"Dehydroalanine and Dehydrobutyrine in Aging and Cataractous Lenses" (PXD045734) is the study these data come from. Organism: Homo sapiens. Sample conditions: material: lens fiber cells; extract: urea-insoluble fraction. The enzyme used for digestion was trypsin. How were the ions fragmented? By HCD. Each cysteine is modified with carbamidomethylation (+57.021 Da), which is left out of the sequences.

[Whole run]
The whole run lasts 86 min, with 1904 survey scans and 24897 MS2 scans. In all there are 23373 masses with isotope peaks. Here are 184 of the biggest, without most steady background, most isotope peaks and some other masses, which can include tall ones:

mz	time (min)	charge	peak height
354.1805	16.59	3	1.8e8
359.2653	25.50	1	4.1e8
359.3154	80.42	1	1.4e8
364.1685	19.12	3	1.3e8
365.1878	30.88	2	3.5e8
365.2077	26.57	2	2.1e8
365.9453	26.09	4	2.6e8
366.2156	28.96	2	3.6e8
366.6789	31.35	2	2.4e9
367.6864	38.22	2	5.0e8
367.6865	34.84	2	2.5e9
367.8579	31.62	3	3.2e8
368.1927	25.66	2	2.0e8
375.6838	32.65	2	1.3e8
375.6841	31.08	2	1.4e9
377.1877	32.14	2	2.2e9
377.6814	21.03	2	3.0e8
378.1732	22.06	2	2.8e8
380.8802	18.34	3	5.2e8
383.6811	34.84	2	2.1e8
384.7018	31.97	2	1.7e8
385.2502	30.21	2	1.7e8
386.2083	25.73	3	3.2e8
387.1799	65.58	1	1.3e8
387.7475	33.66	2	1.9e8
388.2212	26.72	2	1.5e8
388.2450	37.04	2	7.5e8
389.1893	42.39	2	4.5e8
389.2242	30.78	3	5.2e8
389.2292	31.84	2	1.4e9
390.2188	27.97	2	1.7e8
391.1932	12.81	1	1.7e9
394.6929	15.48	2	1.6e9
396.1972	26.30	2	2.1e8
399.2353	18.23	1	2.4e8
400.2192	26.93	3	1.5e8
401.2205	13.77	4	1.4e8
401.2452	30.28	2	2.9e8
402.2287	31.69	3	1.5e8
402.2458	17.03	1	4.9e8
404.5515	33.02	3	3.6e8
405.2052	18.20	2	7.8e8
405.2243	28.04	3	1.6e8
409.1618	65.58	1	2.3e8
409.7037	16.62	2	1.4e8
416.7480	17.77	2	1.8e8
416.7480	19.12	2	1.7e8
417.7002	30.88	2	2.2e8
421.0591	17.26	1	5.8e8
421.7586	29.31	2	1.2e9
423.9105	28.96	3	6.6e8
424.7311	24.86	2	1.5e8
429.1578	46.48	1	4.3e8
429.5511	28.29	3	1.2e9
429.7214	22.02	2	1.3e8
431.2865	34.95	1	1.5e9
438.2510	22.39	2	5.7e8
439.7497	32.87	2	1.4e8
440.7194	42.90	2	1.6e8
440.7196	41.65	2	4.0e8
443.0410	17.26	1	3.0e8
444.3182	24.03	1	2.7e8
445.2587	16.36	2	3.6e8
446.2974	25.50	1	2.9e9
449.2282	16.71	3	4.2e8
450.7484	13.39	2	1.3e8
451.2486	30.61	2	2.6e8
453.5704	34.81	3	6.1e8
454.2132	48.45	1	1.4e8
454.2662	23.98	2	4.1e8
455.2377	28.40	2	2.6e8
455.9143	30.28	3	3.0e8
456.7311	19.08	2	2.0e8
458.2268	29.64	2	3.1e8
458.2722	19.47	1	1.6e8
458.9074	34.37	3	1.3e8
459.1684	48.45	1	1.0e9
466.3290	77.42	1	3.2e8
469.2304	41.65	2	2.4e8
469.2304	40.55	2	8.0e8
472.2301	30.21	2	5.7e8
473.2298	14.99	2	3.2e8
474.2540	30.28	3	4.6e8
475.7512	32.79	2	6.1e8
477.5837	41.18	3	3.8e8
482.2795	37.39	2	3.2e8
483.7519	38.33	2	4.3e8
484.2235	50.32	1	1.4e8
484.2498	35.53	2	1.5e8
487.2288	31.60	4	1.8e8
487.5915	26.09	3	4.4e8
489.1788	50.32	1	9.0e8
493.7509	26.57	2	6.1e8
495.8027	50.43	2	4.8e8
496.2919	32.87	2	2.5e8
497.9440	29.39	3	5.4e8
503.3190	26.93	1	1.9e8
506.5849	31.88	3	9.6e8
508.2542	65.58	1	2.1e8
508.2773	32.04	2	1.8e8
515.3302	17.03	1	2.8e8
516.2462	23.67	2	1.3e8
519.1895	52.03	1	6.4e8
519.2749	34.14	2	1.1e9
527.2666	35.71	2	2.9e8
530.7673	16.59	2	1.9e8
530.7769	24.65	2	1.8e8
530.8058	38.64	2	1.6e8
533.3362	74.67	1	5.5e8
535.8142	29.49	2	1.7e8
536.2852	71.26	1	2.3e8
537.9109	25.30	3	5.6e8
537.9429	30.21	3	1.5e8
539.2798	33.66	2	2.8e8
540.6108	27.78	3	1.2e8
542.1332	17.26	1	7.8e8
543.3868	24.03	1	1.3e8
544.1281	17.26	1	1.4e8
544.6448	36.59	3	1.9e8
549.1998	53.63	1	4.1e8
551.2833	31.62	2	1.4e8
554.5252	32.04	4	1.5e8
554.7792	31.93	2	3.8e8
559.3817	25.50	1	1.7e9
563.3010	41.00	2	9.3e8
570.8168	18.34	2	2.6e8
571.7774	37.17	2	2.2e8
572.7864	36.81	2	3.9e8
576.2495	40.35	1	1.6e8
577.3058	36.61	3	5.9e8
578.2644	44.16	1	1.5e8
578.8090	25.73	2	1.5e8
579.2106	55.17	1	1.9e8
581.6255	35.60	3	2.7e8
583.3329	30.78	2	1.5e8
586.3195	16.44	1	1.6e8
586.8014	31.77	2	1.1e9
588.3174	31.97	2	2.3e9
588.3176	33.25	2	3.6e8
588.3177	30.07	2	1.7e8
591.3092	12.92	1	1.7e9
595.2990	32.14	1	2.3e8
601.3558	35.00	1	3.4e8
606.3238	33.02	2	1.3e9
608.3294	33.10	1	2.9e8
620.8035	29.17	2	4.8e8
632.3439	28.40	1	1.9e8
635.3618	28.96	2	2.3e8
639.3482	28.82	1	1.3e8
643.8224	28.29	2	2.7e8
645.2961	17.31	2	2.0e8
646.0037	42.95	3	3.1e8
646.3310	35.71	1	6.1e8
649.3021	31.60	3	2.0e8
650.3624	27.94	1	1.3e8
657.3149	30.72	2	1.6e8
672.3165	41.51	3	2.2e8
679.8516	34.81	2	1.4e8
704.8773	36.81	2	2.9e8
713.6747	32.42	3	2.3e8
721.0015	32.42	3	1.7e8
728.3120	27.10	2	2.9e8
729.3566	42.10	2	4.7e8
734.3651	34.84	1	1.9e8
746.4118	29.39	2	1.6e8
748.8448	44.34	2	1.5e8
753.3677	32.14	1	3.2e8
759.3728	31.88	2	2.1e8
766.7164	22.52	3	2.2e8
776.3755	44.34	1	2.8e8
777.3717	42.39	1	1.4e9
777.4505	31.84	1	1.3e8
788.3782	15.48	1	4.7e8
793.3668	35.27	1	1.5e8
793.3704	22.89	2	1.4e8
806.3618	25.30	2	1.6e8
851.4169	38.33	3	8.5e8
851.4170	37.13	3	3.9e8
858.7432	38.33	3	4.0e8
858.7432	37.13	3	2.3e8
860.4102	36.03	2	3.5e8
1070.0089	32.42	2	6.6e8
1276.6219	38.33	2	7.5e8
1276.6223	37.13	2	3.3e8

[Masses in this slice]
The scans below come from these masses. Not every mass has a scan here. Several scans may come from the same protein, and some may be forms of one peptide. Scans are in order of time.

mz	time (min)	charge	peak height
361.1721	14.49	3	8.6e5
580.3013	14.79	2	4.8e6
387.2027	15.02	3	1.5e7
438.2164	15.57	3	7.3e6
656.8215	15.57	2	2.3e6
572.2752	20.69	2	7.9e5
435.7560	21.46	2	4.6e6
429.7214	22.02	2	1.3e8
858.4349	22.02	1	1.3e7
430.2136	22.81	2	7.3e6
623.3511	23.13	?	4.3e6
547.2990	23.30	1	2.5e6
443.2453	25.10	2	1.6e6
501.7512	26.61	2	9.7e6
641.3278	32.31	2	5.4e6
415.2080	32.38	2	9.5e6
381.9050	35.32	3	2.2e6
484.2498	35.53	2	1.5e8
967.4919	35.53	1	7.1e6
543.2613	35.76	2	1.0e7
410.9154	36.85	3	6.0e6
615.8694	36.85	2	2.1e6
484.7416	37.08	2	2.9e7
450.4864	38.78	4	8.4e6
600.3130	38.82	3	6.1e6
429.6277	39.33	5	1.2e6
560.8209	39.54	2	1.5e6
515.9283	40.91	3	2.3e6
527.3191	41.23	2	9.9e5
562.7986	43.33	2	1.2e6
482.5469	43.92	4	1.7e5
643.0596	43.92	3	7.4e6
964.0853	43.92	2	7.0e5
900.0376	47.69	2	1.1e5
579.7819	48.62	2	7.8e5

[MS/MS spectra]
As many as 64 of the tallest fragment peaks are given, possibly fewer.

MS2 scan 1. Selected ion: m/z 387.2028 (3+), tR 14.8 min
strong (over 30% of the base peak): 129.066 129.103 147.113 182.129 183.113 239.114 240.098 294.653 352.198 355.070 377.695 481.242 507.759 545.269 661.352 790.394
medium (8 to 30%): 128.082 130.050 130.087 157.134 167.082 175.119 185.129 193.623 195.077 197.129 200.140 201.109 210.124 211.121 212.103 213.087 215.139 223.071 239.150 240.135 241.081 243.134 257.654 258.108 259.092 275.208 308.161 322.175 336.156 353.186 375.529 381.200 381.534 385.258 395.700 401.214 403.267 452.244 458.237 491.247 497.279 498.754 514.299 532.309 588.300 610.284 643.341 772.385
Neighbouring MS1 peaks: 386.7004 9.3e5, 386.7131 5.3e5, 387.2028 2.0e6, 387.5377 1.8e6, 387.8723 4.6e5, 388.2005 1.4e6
Top candidate: QQLEEEQKK
Conf.: confident, 99%
Close rivals: none close
Matched peaks: 147.11 y1; 275.21 y2; 403.27 y3; 532.31 y4; 661.35 y5; 790.39 y6; 395.70 y6^2+; 452.24 y7^2+; 129.10 y1-H2O; 130.09 y1-NH3; 385.26 y3-H2O; 193.62 y3-NH3^2+; 514.30 y4-H2O; 257.65 y4-H2O^2+; 643.34 y5-H2O; 322.18 y5-H2O^2+; 772.39 y6-H2O; 507.76 y8-NH3^2+; 239.11 b2-H2O; 240.10 b2-NH3; 352.20 b3-H2O; 353.19 b3-NH3; 481.24 b4-H2O; 610.28 b5-H2O; 381.20 precursor-H2O^3+; 215.14 internal LE-CO; 241.08 internal EE-H2O; 243.13 internal LE; 258.11 internal EQ; 259.09 internal EE; 381.53 precursor-H2O^3+ isotope

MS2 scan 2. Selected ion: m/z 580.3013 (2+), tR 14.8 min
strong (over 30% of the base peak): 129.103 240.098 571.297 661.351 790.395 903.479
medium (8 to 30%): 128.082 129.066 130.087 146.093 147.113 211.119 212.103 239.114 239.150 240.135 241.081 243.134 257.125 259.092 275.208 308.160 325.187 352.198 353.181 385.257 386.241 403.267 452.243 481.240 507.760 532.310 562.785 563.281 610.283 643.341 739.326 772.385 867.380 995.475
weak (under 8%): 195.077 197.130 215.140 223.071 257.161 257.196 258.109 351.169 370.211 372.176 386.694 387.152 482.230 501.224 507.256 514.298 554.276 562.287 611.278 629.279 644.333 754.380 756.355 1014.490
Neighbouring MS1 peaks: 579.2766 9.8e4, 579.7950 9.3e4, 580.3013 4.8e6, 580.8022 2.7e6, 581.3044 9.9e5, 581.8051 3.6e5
Same neutral mass as scan 1, in a different charge state and at about the same time. The peaks in common include that scan's y1, y2, y3, y4, y5, y6 and y7^2+.
Top candidate: QQLEEEQKK
Conf.: confident, 99%
Close rivals: none close
Matched peaks: 147.11 y1; 275.21 y2; 403.27 y3; 532.31 y4; 661.35 y5; 790.40 y6; 903.48 y7; 452.24 y7^2+; 257.13 b2; 370.21 b3; 129.10 y1-H2O; 130.09 y1-NH3; 257.20 y2-H2O; 385.26 y3-H2O; 386.24 y3-NH3; 514.30 y4-H2O; 643.34 y5-H2O; 772.39 y6-H2O; 386.69 y6-H2O^2+; 507.76 y8-NH3^2+; 239.11 b2-H2O; 240.10 b2-NH3; 352.20 b3-H2O; 353.18 b3-NH3; 481.24 b4-H2O; 482.23 b4-NH3; 610.28 b5-H2O; 739.33 b6-H2O; 867.38 b7-H2O; 995.48 b8-H2O; 571.30 precursor-H2O^2+; 215.14 internal LE-CO; 241.08 internal EE-H2O; 243.13 internal LE; 257.16 internal QK; 258.11 internal EQ; 259.09 internal EE; 372.18 internal LEE; 387.15 internal EEQ

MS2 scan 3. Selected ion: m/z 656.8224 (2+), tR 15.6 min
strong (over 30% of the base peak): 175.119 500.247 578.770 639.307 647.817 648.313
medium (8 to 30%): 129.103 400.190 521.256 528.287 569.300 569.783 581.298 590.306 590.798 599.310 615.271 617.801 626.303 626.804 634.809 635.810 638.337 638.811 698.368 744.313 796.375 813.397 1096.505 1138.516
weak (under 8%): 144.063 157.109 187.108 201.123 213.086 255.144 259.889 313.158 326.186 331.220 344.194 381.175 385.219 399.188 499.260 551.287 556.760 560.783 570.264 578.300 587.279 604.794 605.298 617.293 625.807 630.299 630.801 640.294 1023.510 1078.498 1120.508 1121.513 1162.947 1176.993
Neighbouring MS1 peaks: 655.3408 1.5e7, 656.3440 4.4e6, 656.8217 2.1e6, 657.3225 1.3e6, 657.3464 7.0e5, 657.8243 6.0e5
Top candidate: DLRN[Deamidated]DEHTRR
Conf.: confident, 99%
Close rivals: none close
Matched peaks: 175.12 y1; 331.22 y2; 698.37 y5; 813.40 y6; 599.31 y9^2+; 385.22 b3; 500.25 b4; 615.27 b5; 744.31 b6; 1138.52 b9; 157.11 y1-H2O; 796.38 y6-NH3; 590.31 y9-H2O^2+; 590.80 y9-NH3^2+; 1120.51 b9-H2O; 1121.51 b9-NH3; 201.12 a2; 587.28 a5; 647.82 precursor-H2O^2+; 648.31 precursor-NH3^2+

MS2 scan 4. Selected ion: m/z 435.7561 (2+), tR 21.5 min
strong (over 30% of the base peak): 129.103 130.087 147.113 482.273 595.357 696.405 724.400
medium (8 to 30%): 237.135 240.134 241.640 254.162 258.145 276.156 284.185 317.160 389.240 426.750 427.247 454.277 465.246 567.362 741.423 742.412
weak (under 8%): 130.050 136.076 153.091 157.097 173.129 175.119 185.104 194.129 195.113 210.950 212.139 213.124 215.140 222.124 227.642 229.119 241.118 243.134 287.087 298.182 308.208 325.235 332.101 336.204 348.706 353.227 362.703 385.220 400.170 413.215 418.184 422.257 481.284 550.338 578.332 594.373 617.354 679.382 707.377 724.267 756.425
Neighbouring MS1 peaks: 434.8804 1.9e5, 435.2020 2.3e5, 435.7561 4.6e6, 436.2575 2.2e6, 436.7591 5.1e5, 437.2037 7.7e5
Top candidate: PRVELEK
Conf.: fairly confident, 95%
Close rivals: none close
Matched peaks: 147.11 y1; 276.16 y2; 389.24 y3; 617.35 y5; 254.16 b2; 353.23 b3; 482.27 b4; 241.64 b4^2+; 595.36 b5; 298.18 b5^2+; 724.40 b6; 362.70 b6^2+; 129.10 y1-H2O; 130.09 y1-NH3; 258.15 y2-H2O; 756.43 y6-NH3; 237.14 b2-NH3; 336.20 b3-NH3; 465.25 b4-NH3; 578.33 b5-NH3; 707.38 b6-NH3; 325.24 a3; 454.28 a4; 567.36 a5; 696.41 a6; 426.75 precursor-H2O^2+; 427.25 precursor-NH3^2+; 215.14 internal EL-CO; 229.12 internal VE; 243.13 internal EL; 385.22 internal RVE

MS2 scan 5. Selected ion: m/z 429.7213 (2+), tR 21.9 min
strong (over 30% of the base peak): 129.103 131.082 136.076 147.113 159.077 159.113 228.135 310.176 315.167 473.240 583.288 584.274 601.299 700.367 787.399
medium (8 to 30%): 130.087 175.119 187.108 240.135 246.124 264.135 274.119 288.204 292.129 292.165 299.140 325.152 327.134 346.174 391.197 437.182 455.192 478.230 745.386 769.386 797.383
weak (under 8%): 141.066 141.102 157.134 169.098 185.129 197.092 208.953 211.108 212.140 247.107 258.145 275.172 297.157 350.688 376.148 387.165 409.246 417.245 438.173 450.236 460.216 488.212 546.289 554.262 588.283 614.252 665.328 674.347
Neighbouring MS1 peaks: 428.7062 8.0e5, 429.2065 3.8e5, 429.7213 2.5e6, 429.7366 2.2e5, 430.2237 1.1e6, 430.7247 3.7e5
Top candidate: ASVQYYK
Conf.: confident, 99%
Close rivals: none close
Matched peaks: 147.11 y1; 310.18 y2; 473.24 y3; 601.30 y4; 700.37 y5; 350.69 y5^2+; 787.40 y6; 159.08 b2; 258.15 b3; 129.10 y1-H2O; 130.09 y1-NH3; 292.17 y2-H2O; 583.29 y4-H2O; 584.27 y4-NH3; 769.39 y6-H2O; 141.07 b2-H2O; 240.14 b3-H2O; 131.08 a2; 159.11 internal SV-CO; 169.10 internal SV-H2O; 187.11 internal SV; 228.14 internal VQ; 264.14 internal QY-CO; 292.13 internal QY; 297.16 internal SVQ-H2O; 299.14 internal YY-CO; 315.17 internal SVQ; 327.13 internal YY; 391.20 internal VQY; 455.19 internal QYY; 478.23 internal SVQY; 554.26 internal VQYY; 136.08 imm Y

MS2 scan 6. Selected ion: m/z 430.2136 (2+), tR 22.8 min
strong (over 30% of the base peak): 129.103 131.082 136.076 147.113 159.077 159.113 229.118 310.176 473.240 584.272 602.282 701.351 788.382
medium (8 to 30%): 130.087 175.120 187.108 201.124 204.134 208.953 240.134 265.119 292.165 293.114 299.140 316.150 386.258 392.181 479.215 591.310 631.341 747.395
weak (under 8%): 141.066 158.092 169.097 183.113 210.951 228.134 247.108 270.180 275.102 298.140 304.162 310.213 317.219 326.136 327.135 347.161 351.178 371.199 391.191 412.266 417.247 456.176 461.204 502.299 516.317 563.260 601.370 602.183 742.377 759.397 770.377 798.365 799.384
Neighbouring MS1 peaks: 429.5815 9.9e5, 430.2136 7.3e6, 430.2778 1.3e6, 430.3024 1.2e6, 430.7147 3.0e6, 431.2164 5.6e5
Relative to scan 5, the neutral mass is about 0.98 Da heavier. Recurring here: scan 5's b2, y1, y2 and y3. Moved by the same mass, divided by the ion's charge: scan 5's y4 to 602.28, y5 to 701.35, y5^2+ to 351.18, y6 to 788.38.
Top candidate: ASVQ[Deamidated]YYK
Conf.: confident, 99%
Close rivals: none close
Matched peaks: 147.11 y1; 310.18 y2; 473.24 y3; 602.28 y4; 701.35 y5; 351.18 y5^2+; 788.38 y6; 159.08 b2; 129.10 y1-H2O; 130.09 y1-NH3; 292.17 y2-H2O; 584.27 y4-H2O; 770.38 y6-H2O; 141.07 b2-H2O; 240.13 b3-H2O; 131.08 a2; 159.11 internal SV-CO; 169.10 internal SV-H2O; 187.11 internal SV; 201.12 internal VQ[Deamidated]-CO; 229.12 internal VQ[Deamidated]; 265.12 internal Q[Deamidated]Y-CO; 293.11 internal Q[Deamidated]Y; 298.14 internal SVQ[Deamidated]-H2O; 299.14 internal YY-CO; 316.15 internal SVQ[Deamidated]; 327.14 internal YY; 392.18 internal VQ[Deamidated]Y; 456.18 internal Q[Deamidated]YY; 479.22 internal SVQ[Deamidated]Y; 136.08 imm Y

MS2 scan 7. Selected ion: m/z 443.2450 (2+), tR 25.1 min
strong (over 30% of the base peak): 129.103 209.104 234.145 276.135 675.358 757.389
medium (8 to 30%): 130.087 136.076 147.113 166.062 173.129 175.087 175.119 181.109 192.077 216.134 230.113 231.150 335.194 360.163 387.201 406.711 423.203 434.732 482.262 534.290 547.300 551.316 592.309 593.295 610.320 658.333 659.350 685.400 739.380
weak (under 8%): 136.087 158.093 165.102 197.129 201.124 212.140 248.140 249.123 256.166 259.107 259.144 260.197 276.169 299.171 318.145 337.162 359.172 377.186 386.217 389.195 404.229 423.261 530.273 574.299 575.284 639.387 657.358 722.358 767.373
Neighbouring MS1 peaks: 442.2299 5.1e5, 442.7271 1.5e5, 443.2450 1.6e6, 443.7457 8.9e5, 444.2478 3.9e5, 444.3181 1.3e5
Top candidate: KFQFTSK
Conf.: confident, 99%
Close rivals: none close
Matched peaks: 147.11 y1; 234.15 y2; 335.19 y3; 482.26 y4; 610.32 y5; 757.39 y6; 276.17 b2; 404.23 b3; 739.38 b6; 129.10 y1-H2O; 130.09 y1-NH3; 216.13 y2-H2O; 592.31 y5-H2O; 593.30 y5-NH3; 259.14 b2-NH3; 386.22 b3-H2O; 387.20 b3-NH3; 722.36 b6-NH3; 434.73 precursor-NH3^2+; 423.20 internal FQF

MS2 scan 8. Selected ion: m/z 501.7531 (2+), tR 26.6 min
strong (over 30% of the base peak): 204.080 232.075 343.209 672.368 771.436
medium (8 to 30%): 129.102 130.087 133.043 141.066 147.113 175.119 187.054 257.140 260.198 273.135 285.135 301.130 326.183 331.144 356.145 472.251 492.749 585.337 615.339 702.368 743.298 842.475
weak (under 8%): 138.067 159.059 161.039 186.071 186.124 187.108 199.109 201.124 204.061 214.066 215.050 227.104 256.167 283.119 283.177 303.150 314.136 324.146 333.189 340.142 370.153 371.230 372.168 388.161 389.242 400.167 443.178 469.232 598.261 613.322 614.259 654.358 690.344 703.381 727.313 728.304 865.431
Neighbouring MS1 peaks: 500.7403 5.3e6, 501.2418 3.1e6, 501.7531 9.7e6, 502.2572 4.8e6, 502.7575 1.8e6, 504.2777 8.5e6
Top candidate: CAVSLEPAR
Conf.: fairly confident, 90%
Close rivals: none close
Matched peaks: 175.12 y1; 343.21 y3; 472.25 y4; 585.34 y5; 672.37 y6; 771.44 y7; 842.48 y8; 232.08 b2; 331.14 b3; 326.18 y3-NH3; 654.36 y6-H2O; 214.07 b2-H2O; 400.17 b4-H2O; 133.04 a1; 204.08 a2; 303.15 a3; 492.75 precursor-H2O^2+; 187.11 internal VS; 199.11 internal EP-CO; 201.12 internal SL; 227.10 internal EP; 371.23 internal AVSL

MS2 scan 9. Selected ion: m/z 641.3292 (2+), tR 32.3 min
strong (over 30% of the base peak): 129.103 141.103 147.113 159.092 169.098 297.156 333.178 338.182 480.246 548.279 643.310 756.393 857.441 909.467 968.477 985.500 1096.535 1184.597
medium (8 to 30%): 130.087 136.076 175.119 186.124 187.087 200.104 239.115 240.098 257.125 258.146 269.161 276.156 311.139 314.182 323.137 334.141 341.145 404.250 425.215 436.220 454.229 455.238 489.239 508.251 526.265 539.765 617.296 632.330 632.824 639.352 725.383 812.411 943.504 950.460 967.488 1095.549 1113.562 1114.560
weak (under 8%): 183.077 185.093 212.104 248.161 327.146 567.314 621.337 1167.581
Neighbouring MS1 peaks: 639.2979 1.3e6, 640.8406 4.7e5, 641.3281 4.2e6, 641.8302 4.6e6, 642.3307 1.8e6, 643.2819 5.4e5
Top candidate: PAQQTLYFGEK
Conf.: confident, 99%
Close rivals: none close
Matched peaks: 147.11 y1; 276.16 y2; 333.18 y3; 480.25 y4; 643.31 y5; 756.39 y6; 857.44 y7; 985.50 y8; 1113.56 y9; 1184.60 y10; 169.10 b2; 297.16 b3; 425.22 b4; 526.27 b5; 639.35 b6; 129.10 y1-H2O; 130.09 y1-NH3; 258.15 y2-H2O; 967.49 y8-H2O; 968.48 y8-NH3; 1095.55 y9-H2O; 1096.54 y9-NH3; 548.28 y9-H2O^2+; 1167.58 y10-NH3; 508.25 b5-H2O; 621.34 b6-H2O; 141.10 a2; 269.16 a3; 632.33 precursor-H2O^2+; 200.10 internal AQ; 257.13 internal QQ; 311.14 internal YF; 334.14 internal FGE; 136.08 imm Y; 1114.56 y9 isotope

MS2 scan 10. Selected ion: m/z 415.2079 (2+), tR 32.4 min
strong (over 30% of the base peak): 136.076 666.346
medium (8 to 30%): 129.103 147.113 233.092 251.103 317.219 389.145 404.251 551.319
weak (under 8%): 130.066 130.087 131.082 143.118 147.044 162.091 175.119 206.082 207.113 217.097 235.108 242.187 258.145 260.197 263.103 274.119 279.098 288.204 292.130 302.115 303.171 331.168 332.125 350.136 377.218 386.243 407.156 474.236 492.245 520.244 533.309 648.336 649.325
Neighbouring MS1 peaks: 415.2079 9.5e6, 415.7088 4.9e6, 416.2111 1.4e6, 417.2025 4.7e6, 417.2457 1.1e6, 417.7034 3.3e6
Top candidate: YDFSGLK
Conf.: confident, 99%
Close rivals: none close
Matched peaks: 147.11 y1; 260.20 y2; 317.22 y3; 404.25 y4; 551.32 y5; 666.35 y6; 279.10 b2; 129.10 y1-H2O; 130.09 y1-NH3; 242.19 y2-H2O; 386.24 y4-H2O; 533.31 y5-H2O; 648.34 y6-H2O; 649.33 y6-NH3; 251.10 a2; 207.11 internal FS-CO; 217.10 internal FS-H2O; 235.11 internal FS; 258.15 internal SGL; 263.10 internal DF; 274.12 internal FSG-H2O; 292.13 internal FSG; 332.13 internal DFS-H2O; 350.14 internal DFS; 407.16 internal DFSG; 136.08 imm Y

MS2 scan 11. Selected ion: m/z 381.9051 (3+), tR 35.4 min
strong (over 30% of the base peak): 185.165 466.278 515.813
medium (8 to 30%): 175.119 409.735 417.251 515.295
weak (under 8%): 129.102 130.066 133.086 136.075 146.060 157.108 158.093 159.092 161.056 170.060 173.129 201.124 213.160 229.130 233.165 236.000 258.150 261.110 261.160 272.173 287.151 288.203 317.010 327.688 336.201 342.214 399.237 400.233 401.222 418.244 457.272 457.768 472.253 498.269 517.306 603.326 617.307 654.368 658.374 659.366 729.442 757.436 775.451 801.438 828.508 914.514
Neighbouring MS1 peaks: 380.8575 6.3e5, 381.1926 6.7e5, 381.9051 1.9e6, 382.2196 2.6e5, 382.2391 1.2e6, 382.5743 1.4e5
Top candidate: LVLFRPGSVR
Conf.: confident, 99%
Close rivals: none close
Matched peaks: 175.12 y1; 418.24 y4; 515.30 y5; 258.15 y5^2+; 336.20 y6^2+; 409.74 y7^2+; 466.28 y8^2+; 515.81 y9^2+; 213.16 b2; 157.11 y1-H2O; 158.09 y1-NH3; 400.23 y4-H2O; 498.27 y5-NH3; 654.37 y6-NH3; 327.69 y6-NH3^2+; 801.44 y7-NH3; 401.22 y7-NH3^2+; 914.51 y8-NH3; 457.27 y8-H2O^2+; 457.77 y8-NH3^2+; 185.17 a2; 233.17 internal LF-CO; 261.16 internal LF

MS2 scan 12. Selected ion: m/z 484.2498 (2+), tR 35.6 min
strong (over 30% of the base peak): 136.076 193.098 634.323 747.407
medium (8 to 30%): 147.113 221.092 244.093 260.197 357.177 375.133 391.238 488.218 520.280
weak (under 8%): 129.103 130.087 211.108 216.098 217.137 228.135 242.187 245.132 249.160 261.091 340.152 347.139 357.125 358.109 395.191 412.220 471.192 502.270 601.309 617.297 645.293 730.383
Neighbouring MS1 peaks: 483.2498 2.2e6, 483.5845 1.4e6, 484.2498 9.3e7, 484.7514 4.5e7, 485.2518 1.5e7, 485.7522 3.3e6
Top candidate: GYINEMLK
Conf.: confident, 99%
Close rivals: none close
Matched peaks: 147.11 y1; 260.20 y2; 391.24 y3; 520.28 y4; 634.32 y5; 747.41 y6; 221.09 b2; 129.10 y1-H2O; 130.09 y1-NH3; 242.19 y2-H2O; 502.27 y4-H2O; 617.30 y5-NH3; 730.38 y6-NH3; 193.10 a2; 216.10 internal NE-CO; 217.14 internal ML-CO; 228.14 internal IN; 244.09 internal NE; 245.13 internal ML; 261.09 internal EM; 357.13 internal NEM-H2O; 357.18 internal INE; 375.13 internal NEM; 488.22 internal INEM; 136.08 imm Y

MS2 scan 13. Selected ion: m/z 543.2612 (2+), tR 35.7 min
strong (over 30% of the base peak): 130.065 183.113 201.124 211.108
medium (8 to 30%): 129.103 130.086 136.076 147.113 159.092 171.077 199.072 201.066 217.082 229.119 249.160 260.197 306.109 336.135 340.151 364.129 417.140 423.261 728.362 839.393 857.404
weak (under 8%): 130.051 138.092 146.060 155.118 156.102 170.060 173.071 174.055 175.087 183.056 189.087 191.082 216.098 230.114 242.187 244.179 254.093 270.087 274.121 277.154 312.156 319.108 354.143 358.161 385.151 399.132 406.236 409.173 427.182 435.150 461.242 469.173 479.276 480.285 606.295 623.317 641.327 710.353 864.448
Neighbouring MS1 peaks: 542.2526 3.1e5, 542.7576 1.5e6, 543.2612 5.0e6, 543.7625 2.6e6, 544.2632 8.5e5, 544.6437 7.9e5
Top candidate: EVESW[Dioxidation]YLK
Conf.: fairly confident, 90%
Close rivals: none close
Matched peaks: 147.11 y1; 260.20 y2; 423.26 y3; 641.33 y4; 728.36 y5; 857.40 y6; 229.12 b2; 358.16 b3; 129.10 y1-H2O; 130.09 y1-NH3; 242.19 y2-H2O; 406.24 y3-NH3; 623.32 y4-H2O; 710.35 y5-H2O; 839.39 y6-H2O; 211.11 b2-H2O; 340.15 b3-H2O; 427.18 b4-H2O; 201.12 a2; 189.09 internal ES-CO; 199.07 internal ES-H2O; 217.08 internal ES; 249.16 internal YL-CO; 277.15 internal YL; 306.11 internal SW[Dioxidation]; 417.14 internal ESW[Dioxidation]-H2O; 435.15 internal ESW[Dioxidation]; 469.17 internal SW[Dioxidation]Y; 136.08 imm Y; 159.09 imm W

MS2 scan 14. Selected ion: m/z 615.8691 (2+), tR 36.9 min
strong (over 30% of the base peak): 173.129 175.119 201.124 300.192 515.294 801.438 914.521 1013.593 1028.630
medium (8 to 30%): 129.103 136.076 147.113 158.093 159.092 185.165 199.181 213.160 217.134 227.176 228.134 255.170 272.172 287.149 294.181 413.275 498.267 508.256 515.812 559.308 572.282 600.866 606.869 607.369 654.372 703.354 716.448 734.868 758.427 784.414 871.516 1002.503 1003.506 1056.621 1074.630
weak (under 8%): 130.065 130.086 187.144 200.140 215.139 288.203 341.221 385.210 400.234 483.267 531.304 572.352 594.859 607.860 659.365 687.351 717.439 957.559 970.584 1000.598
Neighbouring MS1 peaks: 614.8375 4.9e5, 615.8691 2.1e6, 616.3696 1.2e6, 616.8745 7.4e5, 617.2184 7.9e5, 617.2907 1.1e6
Against scan 11, the neutral mass is about 87.03 Da heavier. Shared peaks include scan 11's y1, y5 and y9^2+. Moved by the same mass: that scan's b2 to 300.19 (b3 here).
Top candidate: SLVLFRPGSVR
Conf.: confident, 99%
Close rivals: none close
Matched peaks: 175.12 y1; 515.29 y5; 515.81 y9^2+; 572.35 y10^2+; 201.12 b2; 300.19 b3; 413.28 b4; 716.45 b6; 957.56 b9; 1056.62 b10; 158.09 y1-NH3; 400.23 y4-H2O; 498.27 y5-NH3; 654.37 y6-NH3; 801.44 y7-NH3; 914.52 y8-NH3; 1013.59 y9-NH3; 173.13 a2; 1028.63 a10; 606.87 precursor-H2O^2+; 185.17 internal LV-CO; 213.16 internal LV; 607.37 precursor-H2O^2+ isotope

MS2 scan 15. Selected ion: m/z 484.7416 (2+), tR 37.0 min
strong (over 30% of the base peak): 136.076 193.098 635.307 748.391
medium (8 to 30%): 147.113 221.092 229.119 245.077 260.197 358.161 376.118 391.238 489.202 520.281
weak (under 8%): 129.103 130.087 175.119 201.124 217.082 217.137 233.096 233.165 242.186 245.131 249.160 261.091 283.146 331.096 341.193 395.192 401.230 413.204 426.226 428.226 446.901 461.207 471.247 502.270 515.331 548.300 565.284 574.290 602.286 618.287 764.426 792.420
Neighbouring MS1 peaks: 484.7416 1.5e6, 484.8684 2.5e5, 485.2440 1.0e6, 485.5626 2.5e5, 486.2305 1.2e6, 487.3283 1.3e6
Against scan 12, this peptide measures about 0.98 Da heavier. Shared peaks include scan 12's b2, y1, y2, y3 and y4. Shifted by that mass: that scan's y5 to 635.31, y6 to 748.39.
Top candidate: GYIN[Deamidated]EMLK
Conf.: confident, 99%
Close rivals: none close
Matched peaks: 147.11 y1; 260.20 y2; 391.24 y3; 520.28 y4; 635.31 y5; 748.39 y6; 221.09 b2; 129.10 y1-H2O; 130.09 y1-NH3; 242.19 y2-H2O; 502.27 y4-H2O; 618.29 y5-NH3; 193.10 a2; 201.12 internal IN[Deamidated]-CO; 217.08 internal N[Deamidated]E-CO; 217.14 internal ML-CO; 229.12 internal IN[Deamidated]; 233.10 internal EM-CO; 245.08 internal N[Deamidated]E; 245.13 internal ML; 261.09 internal EM; 358.16 internal IN[Deamidated]E; 376.12 internal N[Deamidated]EM; 489.20 internal IN[Deamidated]EM; 136.08 imm Y

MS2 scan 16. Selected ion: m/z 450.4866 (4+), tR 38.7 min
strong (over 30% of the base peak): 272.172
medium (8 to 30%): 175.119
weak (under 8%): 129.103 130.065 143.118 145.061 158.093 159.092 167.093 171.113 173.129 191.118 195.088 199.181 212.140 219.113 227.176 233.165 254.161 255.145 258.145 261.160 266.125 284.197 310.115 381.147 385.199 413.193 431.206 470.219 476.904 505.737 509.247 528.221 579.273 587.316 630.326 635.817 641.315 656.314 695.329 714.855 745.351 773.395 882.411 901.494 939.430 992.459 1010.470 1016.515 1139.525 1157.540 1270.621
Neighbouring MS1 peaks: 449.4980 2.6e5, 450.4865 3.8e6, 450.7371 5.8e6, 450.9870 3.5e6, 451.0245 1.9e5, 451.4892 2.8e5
Top candidate: SGIIFAGHDKWSLDPR
Conf.: confident, 99%
Close rivals: none close
Matched peaks: 175.12 y1; 272.17 y2; 587.32 y5; 773.40 y6; 901.49 y7; 1016.52 y8; 385.20 y9^3+; 641.32 y11^2+; 714.86 y12^2+; 476.90 y12^3+; 145.06 b2; 258.15 b3; 158.09 y1-NH3; 254.16 y2-H2O; 255.15 y2-NH3; 143.12 internal GI-CO; 167.09 internal GH-CO; 171.11 internal GI; 191.12 internal FA-CO; 195.09 internal GH; 199.18 internal II-CO; 219.11 internal FA; 227.18 internal II; 233.17 internal IF-CO; 261.16 internal IF; 266.13 internal AGH; 284.20 internal GII; 310.12 internal GHD; 413.19 internal FAGH; 159.09 imm W

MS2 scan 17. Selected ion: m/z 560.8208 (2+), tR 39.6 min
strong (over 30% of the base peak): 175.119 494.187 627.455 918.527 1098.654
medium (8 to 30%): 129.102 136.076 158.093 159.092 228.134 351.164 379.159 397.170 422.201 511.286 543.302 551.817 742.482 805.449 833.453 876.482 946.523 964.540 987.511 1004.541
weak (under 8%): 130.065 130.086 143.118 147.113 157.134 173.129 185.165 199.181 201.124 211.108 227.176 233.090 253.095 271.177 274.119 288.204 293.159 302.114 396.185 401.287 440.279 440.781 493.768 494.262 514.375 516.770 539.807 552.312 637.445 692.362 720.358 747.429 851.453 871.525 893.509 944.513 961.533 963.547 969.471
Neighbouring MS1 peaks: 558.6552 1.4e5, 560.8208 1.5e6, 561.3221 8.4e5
Top candidate: VQEDIILLR with a sodium ion in place of a proton (+21.982 Da); the site is not settled
Conf.: fairly confident, 90%
Close rivals: none close
Matched peaks: 175.12 y1; 288.20 y2; 401.29 y3; 514.38 y4; 627.46 y5; 742.48 y6; 893.51 y7; 511.29 y8^2+; 228.13 b2; 379.16 b3; 494.19 b4; 720.36 b6; 946.52 b8; 158.09 y1-NH3; 271.18 y2-NH3; 876.48 y7-NH3; 1004.54 y8-NH3; 211.11 b2-NH3; 351.16 a3; 692.36 a6; 918.53 a8; 551.82 precursor-H2O^2+; 552.31 precursor-NH3^2+; 199.18 internal II-CO; 227.18 internal II

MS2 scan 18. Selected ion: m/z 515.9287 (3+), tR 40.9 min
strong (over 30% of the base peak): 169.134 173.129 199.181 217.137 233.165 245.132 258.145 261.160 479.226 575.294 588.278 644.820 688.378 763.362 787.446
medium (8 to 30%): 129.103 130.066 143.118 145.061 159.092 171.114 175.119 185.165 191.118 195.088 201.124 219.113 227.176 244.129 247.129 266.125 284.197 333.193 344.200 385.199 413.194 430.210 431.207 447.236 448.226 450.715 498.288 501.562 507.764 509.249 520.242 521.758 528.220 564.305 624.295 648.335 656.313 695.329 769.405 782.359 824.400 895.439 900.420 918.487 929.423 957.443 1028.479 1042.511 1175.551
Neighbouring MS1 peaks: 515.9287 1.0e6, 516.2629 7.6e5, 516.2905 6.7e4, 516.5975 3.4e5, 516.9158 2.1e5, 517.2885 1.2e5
Compared with scan 16, the neutral mass is about 253.15 Da lighter. Shared peaks include that scan's b2 and b3. Moved by the same mass, divided by the ion's charge: scan 16's y6 to 520.24 (y4 here), y7 to 648.34 (y5 here), y8 to 763.36 (y6 here), y12^2+ to 588.28 (y10^2+ here).
Top candidate: SGIIFAGHDKWSLD
Conf.: confident, 99%
Close rivals: none close
Matched peaks: 247.13 y2; 520.24 y4; 648.34 y5; 763.36 y6; 900.42 y7; 450.72 y7^2+; 957.44 y8; 479.23 y8^2+; 1028.48 y9; 1175.55 y10; 588.28 y10^2+; 644.82 y11^2+; 145.06 b2; 258.15 b3; 266.13 internal AGH; 284.20 internal GII; 413.19 internal FAGH; 430.21 internal DKW; 159.09 imm W

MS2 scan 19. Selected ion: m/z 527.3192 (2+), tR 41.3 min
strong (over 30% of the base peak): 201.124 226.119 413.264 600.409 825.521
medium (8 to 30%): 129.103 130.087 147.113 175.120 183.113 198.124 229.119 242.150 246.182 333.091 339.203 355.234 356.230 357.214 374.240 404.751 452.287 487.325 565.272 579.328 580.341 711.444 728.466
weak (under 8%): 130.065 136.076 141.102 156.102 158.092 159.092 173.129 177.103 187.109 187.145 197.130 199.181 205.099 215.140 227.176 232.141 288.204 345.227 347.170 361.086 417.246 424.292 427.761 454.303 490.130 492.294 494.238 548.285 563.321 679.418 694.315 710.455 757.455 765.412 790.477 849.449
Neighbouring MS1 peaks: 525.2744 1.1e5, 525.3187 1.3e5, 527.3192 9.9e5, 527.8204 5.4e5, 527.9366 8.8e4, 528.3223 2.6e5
Top candidate: DLPQLLQVK
Conf.: confident, 99%
Close rivals: none close
Matched peaks: 147.11 y1; 246.18 y2; 374.24 y3; 487.33 y4; 600.41 y5; 728.47 y6; 825.52 y7; 413.26 y7^2+; 229.12 b2; 129.10 y1-H2O; 130.09 y1-NH3; 356.23 y3-H2O; 357.21 y3-NH3; 711.44 y6-NH3; 404.75 y7-NH3^2+; 201.12 a2; 198.12 internal PQ-CO; 199.18 internal LL-CO; 226.12 internal PQ; 227.18 internal LL; 242.15 internal QL; 339.20 internal LPQ; 355.23 internal QLL; 452.29 internal LPQL; 454.30 internal LLQV; 679.42 internal PQLLQV

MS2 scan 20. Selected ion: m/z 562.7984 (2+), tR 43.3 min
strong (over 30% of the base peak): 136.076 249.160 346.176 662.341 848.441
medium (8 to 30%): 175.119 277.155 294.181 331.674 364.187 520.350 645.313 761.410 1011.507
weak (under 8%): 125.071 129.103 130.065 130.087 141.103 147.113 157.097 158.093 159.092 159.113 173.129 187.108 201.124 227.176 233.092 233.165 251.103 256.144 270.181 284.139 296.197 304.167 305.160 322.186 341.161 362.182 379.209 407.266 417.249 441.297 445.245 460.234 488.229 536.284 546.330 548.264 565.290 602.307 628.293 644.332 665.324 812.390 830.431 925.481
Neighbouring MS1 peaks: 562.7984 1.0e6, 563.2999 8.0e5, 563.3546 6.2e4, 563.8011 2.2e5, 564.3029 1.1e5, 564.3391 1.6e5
Top candidate: LYSVPWGFR
Conf.: confident, 99%
Close rivals: none close
Matched peaks: 175.12 y1; 322.19 y2; 379.21 y3; 565.29 y4; 662.34 y5; 331.67 y5^2+; 761.41 y6; 848.44 y7; 1011.51 y8; 277.16 b2; 364.19 b3; 158.09 y1-NH3; 305.16 y2-NH3; 362.18 y3-NH3; 548.26 y4-NH3; 645.31 y5-NH3; 830.43 y7-H2O; 346.18 b3-H2O; 445.25 b4-H2O; 249.16 a2; 159.11 internal SV-CO; 187.11 internal SV; 233.09 internal YS-H2O; 251.10 internal YS; 256.14 internal PW-CO; 284.14 internal PW; 341.16 internal PWG; 488.23 internal PWGF; 136.08 imm Y; 159.09 imm W

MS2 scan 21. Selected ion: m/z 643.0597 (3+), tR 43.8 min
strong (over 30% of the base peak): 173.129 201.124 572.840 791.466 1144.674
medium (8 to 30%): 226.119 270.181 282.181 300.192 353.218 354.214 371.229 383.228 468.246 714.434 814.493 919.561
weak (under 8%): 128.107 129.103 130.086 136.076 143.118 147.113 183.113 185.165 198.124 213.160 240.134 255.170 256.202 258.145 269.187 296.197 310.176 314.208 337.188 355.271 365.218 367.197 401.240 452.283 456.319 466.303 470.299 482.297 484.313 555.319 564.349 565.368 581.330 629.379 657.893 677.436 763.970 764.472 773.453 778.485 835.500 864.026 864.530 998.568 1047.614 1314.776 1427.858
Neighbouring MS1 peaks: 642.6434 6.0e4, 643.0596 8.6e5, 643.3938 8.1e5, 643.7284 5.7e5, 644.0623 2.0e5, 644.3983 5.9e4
Top candidate: SLVTVLGIPQKPIITGYK
Conf.: confident, 99%
Close rivals: none close
Matched peaks: 147.11 y1; 310.18 y2; 367.20 y3; 468.25 y4; 581.33 y5; 791.47 y7; 919.56 y8; 1047.61 y9; 1144.67 y10; 572.84 y10^2+; 629.38 y11^2+; 1314.78 y12; 657.89 y12^2+; 1427.86 y13; 714.43 y13^2+; 763.97 y14^2+; 814.49 y15^2+; 864.03 y16^2+; 201.12 b2; 300.19 b3; 401.24 b4; 129.10 y1-H2O; 130.09 y1-NH3; 773.45 y7-H2O; 183.11 b2-H2O; 282.18 b3-H2O; 383.23 b4-H2O; 482.30 b5-H2O; 173.13 a2; 185.17 internal LV-CO; 198.12 internal PQ-CO; 213.16 internal LV; 226.12 internal PQ; 270.18 internal VLG; 296.20 internal LVT-H2O; 314.21 internal LVT; 354.21 internal PQK; 371.23 internal TVLG; 564.35 internal PQKPI; 677.44 internal PQKPII; 136.08 imm Y; 764.47 y14^2+ isotope; 864.53 y16^2+ isotope

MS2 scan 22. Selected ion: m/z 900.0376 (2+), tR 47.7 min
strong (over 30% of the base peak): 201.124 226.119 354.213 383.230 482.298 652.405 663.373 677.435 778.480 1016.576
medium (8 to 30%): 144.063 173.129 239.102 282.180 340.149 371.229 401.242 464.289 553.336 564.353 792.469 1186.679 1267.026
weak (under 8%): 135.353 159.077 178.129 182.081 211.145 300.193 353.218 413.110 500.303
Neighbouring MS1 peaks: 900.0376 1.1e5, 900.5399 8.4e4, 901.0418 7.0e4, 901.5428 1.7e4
Relative to scan 21, the neutral mass is about 128.10 Da lighter. Recurring here: that scan's b2, b3 and b4. Moved by the same mass: scan 21's y2 to 182.08 (y1 here), y3 to 239.10 (y2 here), y4 to 340.15 (y3 here), y7 to 663.37 (y6 here), y10 to 1016.58 (y9 here).
Top candidate: SLVTVLGIPQKPIITGY
Conf.: confident, 99%
Close rivals: none close
Matched peaks: 182.08 y1; 239.10 y2; 340.15 y3; 663.37 y6; 1016.58 y9; 1186.68 y11; 201.12 b2; 300.19 b3; 401.24 b4; 500.30 b5; 282.18 b3-H2O; 383.23 b4-H2O; 482.30 b5-H2O; 652.41 b7-H2O; 173.13 a2; 159.08 internal TG; 211.15 internal IP; 226.12 internal PQ; 354.21 internal PQK; 371.23 internal TVLG; 564.35 internal PQKPI; 677.44 internal PQKPII

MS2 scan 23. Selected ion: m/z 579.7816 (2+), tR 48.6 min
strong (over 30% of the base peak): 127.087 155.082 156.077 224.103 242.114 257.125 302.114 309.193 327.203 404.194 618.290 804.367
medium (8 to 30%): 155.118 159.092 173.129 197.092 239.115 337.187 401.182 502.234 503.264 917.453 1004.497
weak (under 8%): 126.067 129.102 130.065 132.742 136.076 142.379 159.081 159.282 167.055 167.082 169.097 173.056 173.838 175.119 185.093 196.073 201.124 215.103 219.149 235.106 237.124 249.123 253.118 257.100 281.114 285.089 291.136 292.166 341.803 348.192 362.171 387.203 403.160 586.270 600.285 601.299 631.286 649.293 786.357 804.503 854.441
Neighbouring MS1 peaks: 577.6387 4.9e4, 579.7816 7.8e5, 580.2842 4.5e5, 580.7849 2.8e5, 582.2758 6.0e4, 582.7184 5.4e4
Top candidate: GPSIWDVFTH
Conf.: confident, 99%
Close rivals: none close
Matched peaks: 156.08 y1; 257.13 y2; 404.19 y3; 503.26 y4; 618.29 y5; 804.37 y6; 917.45 y7; 155.08 b2; 242.11 b3; 239.12 y2-H2O; 600.29 y5-H2O; 786.36 y6-H2O; 224.10 b3-H2O; 337.19 b4-H2O; 127.09 a2; 167.08 internal PS-H2O; 173.13 internal SI-CO; 185.09 internal PS; 201.12 internal SI; 215.10 internal DV; 249.12 internal FT; 302.11 internal WD; 348.19 internal VFT; 362.17 internal DVF; 387.20 internal SIW; 401.18 internal WDV; 502.23 internal SIWD; 159.09 imm W

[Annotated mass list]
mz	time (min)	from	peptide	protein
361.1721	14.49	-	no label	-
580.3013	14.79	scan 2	QQLEEEQKK	CERK
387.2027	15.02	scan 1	QQLEEEQKK	CERK
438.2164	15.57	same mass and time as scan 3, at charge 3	DLRN[Deamidated]DEHTRR	RHOA
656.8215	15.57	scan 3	DLRN[Deamidated]DEHTRR	RHOA
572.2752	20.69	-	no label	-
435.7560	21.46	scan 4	PRVELEK	LSAMP
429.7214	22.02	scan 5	ASVQYYK	LCTL
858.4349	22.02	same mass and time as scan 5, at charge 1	ASVQYYK	LCTL
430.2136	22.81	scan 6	ASVQ[Deamidated]YYK	LCTL
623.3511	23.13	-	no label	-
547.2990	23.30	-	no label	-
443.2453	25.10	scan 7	KFQFTSK	CERK
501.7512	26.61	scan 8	CAVSLEPAR	CERK
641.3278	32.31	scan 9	PAQQTLYFGEK	CADM3
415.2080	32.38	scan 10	YDFSGLK	CERK
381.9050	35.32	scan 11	LVLFRPGSVR	LSAMP
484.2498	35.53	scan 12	GYINEMLK	LCTL
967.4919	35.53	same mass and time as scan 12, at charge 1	GYINEMLK	LCTL
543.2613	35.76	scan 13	EVESW[Dioxidation]YLK	LCTL
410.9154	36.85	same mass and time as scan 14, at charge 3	SLVLFRPGSVR	LSAMP
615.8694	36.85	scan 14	SLVLFRPGSVR	LSAMP
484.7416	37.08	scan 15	GYIN[Deamidated]EMLK	LCTL
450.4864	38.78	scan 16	SGIIFAGHDKWSLDPR	LSAMP
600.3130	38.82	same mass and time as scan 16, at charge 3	SGIIFAGHDKWSLDPR	LSAMP
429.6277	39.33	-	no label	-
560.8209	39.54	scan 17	VQEDIILLR + a sodium ion in place of a proton (+21.982 Da) (site open)	LCTL
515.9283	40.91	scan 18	SGIIFAGHDKWSLD	LSAMP
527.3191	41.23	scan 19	DLPQLLQVK	LCTL
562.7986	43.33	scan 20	LYSVPWGFR	LCTL
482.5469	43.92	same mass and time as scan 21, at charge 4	SLVTVLGIPQKPIITGYK	CADM3
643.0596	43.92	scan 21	SLVTVLGIPQKPIITGYK	CADM3
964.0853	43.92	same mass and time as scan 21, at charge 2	SLVTVLGIPQKPIITGYK	CADM3
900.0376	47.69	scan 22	SLVTVLGIPQKPIITGY	CADM3
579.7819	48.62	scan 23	GPSIWDVFTH	LCTL

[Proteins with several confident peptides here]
- Scans 1, 2, 7, 8 and 10: 4 peptides of Ceramide kinase (CERK, Q8TCT0). These scans cover residues 21-29, 311-317, 359-367 and 457-463 of its 537 residues.
- Scans 4, 11, 14, 16 and 18: 5 peptides of Limbic system-associated membrane protein (LSAMP, Q13449). These scans cover residues 68-88 and 302-312 of its 338 residues.
- Scans 5, 6, 12, 13, 15, 17, 19, 20 and 23: 7 peptides of Lactase-like protein (LCTL, Q6UWM7). These scans cover residues 62-71, 93-101, 157-165, 384-392, 434-441, 489-495 and 508-515 of its 567 residues.
- Scans 9, 21 and 22: 3 peptides of Cell adhesion molecule 3 (CADM3, Q8N126). These scans cover residues 65-75 and 122-139 of its 398 residues.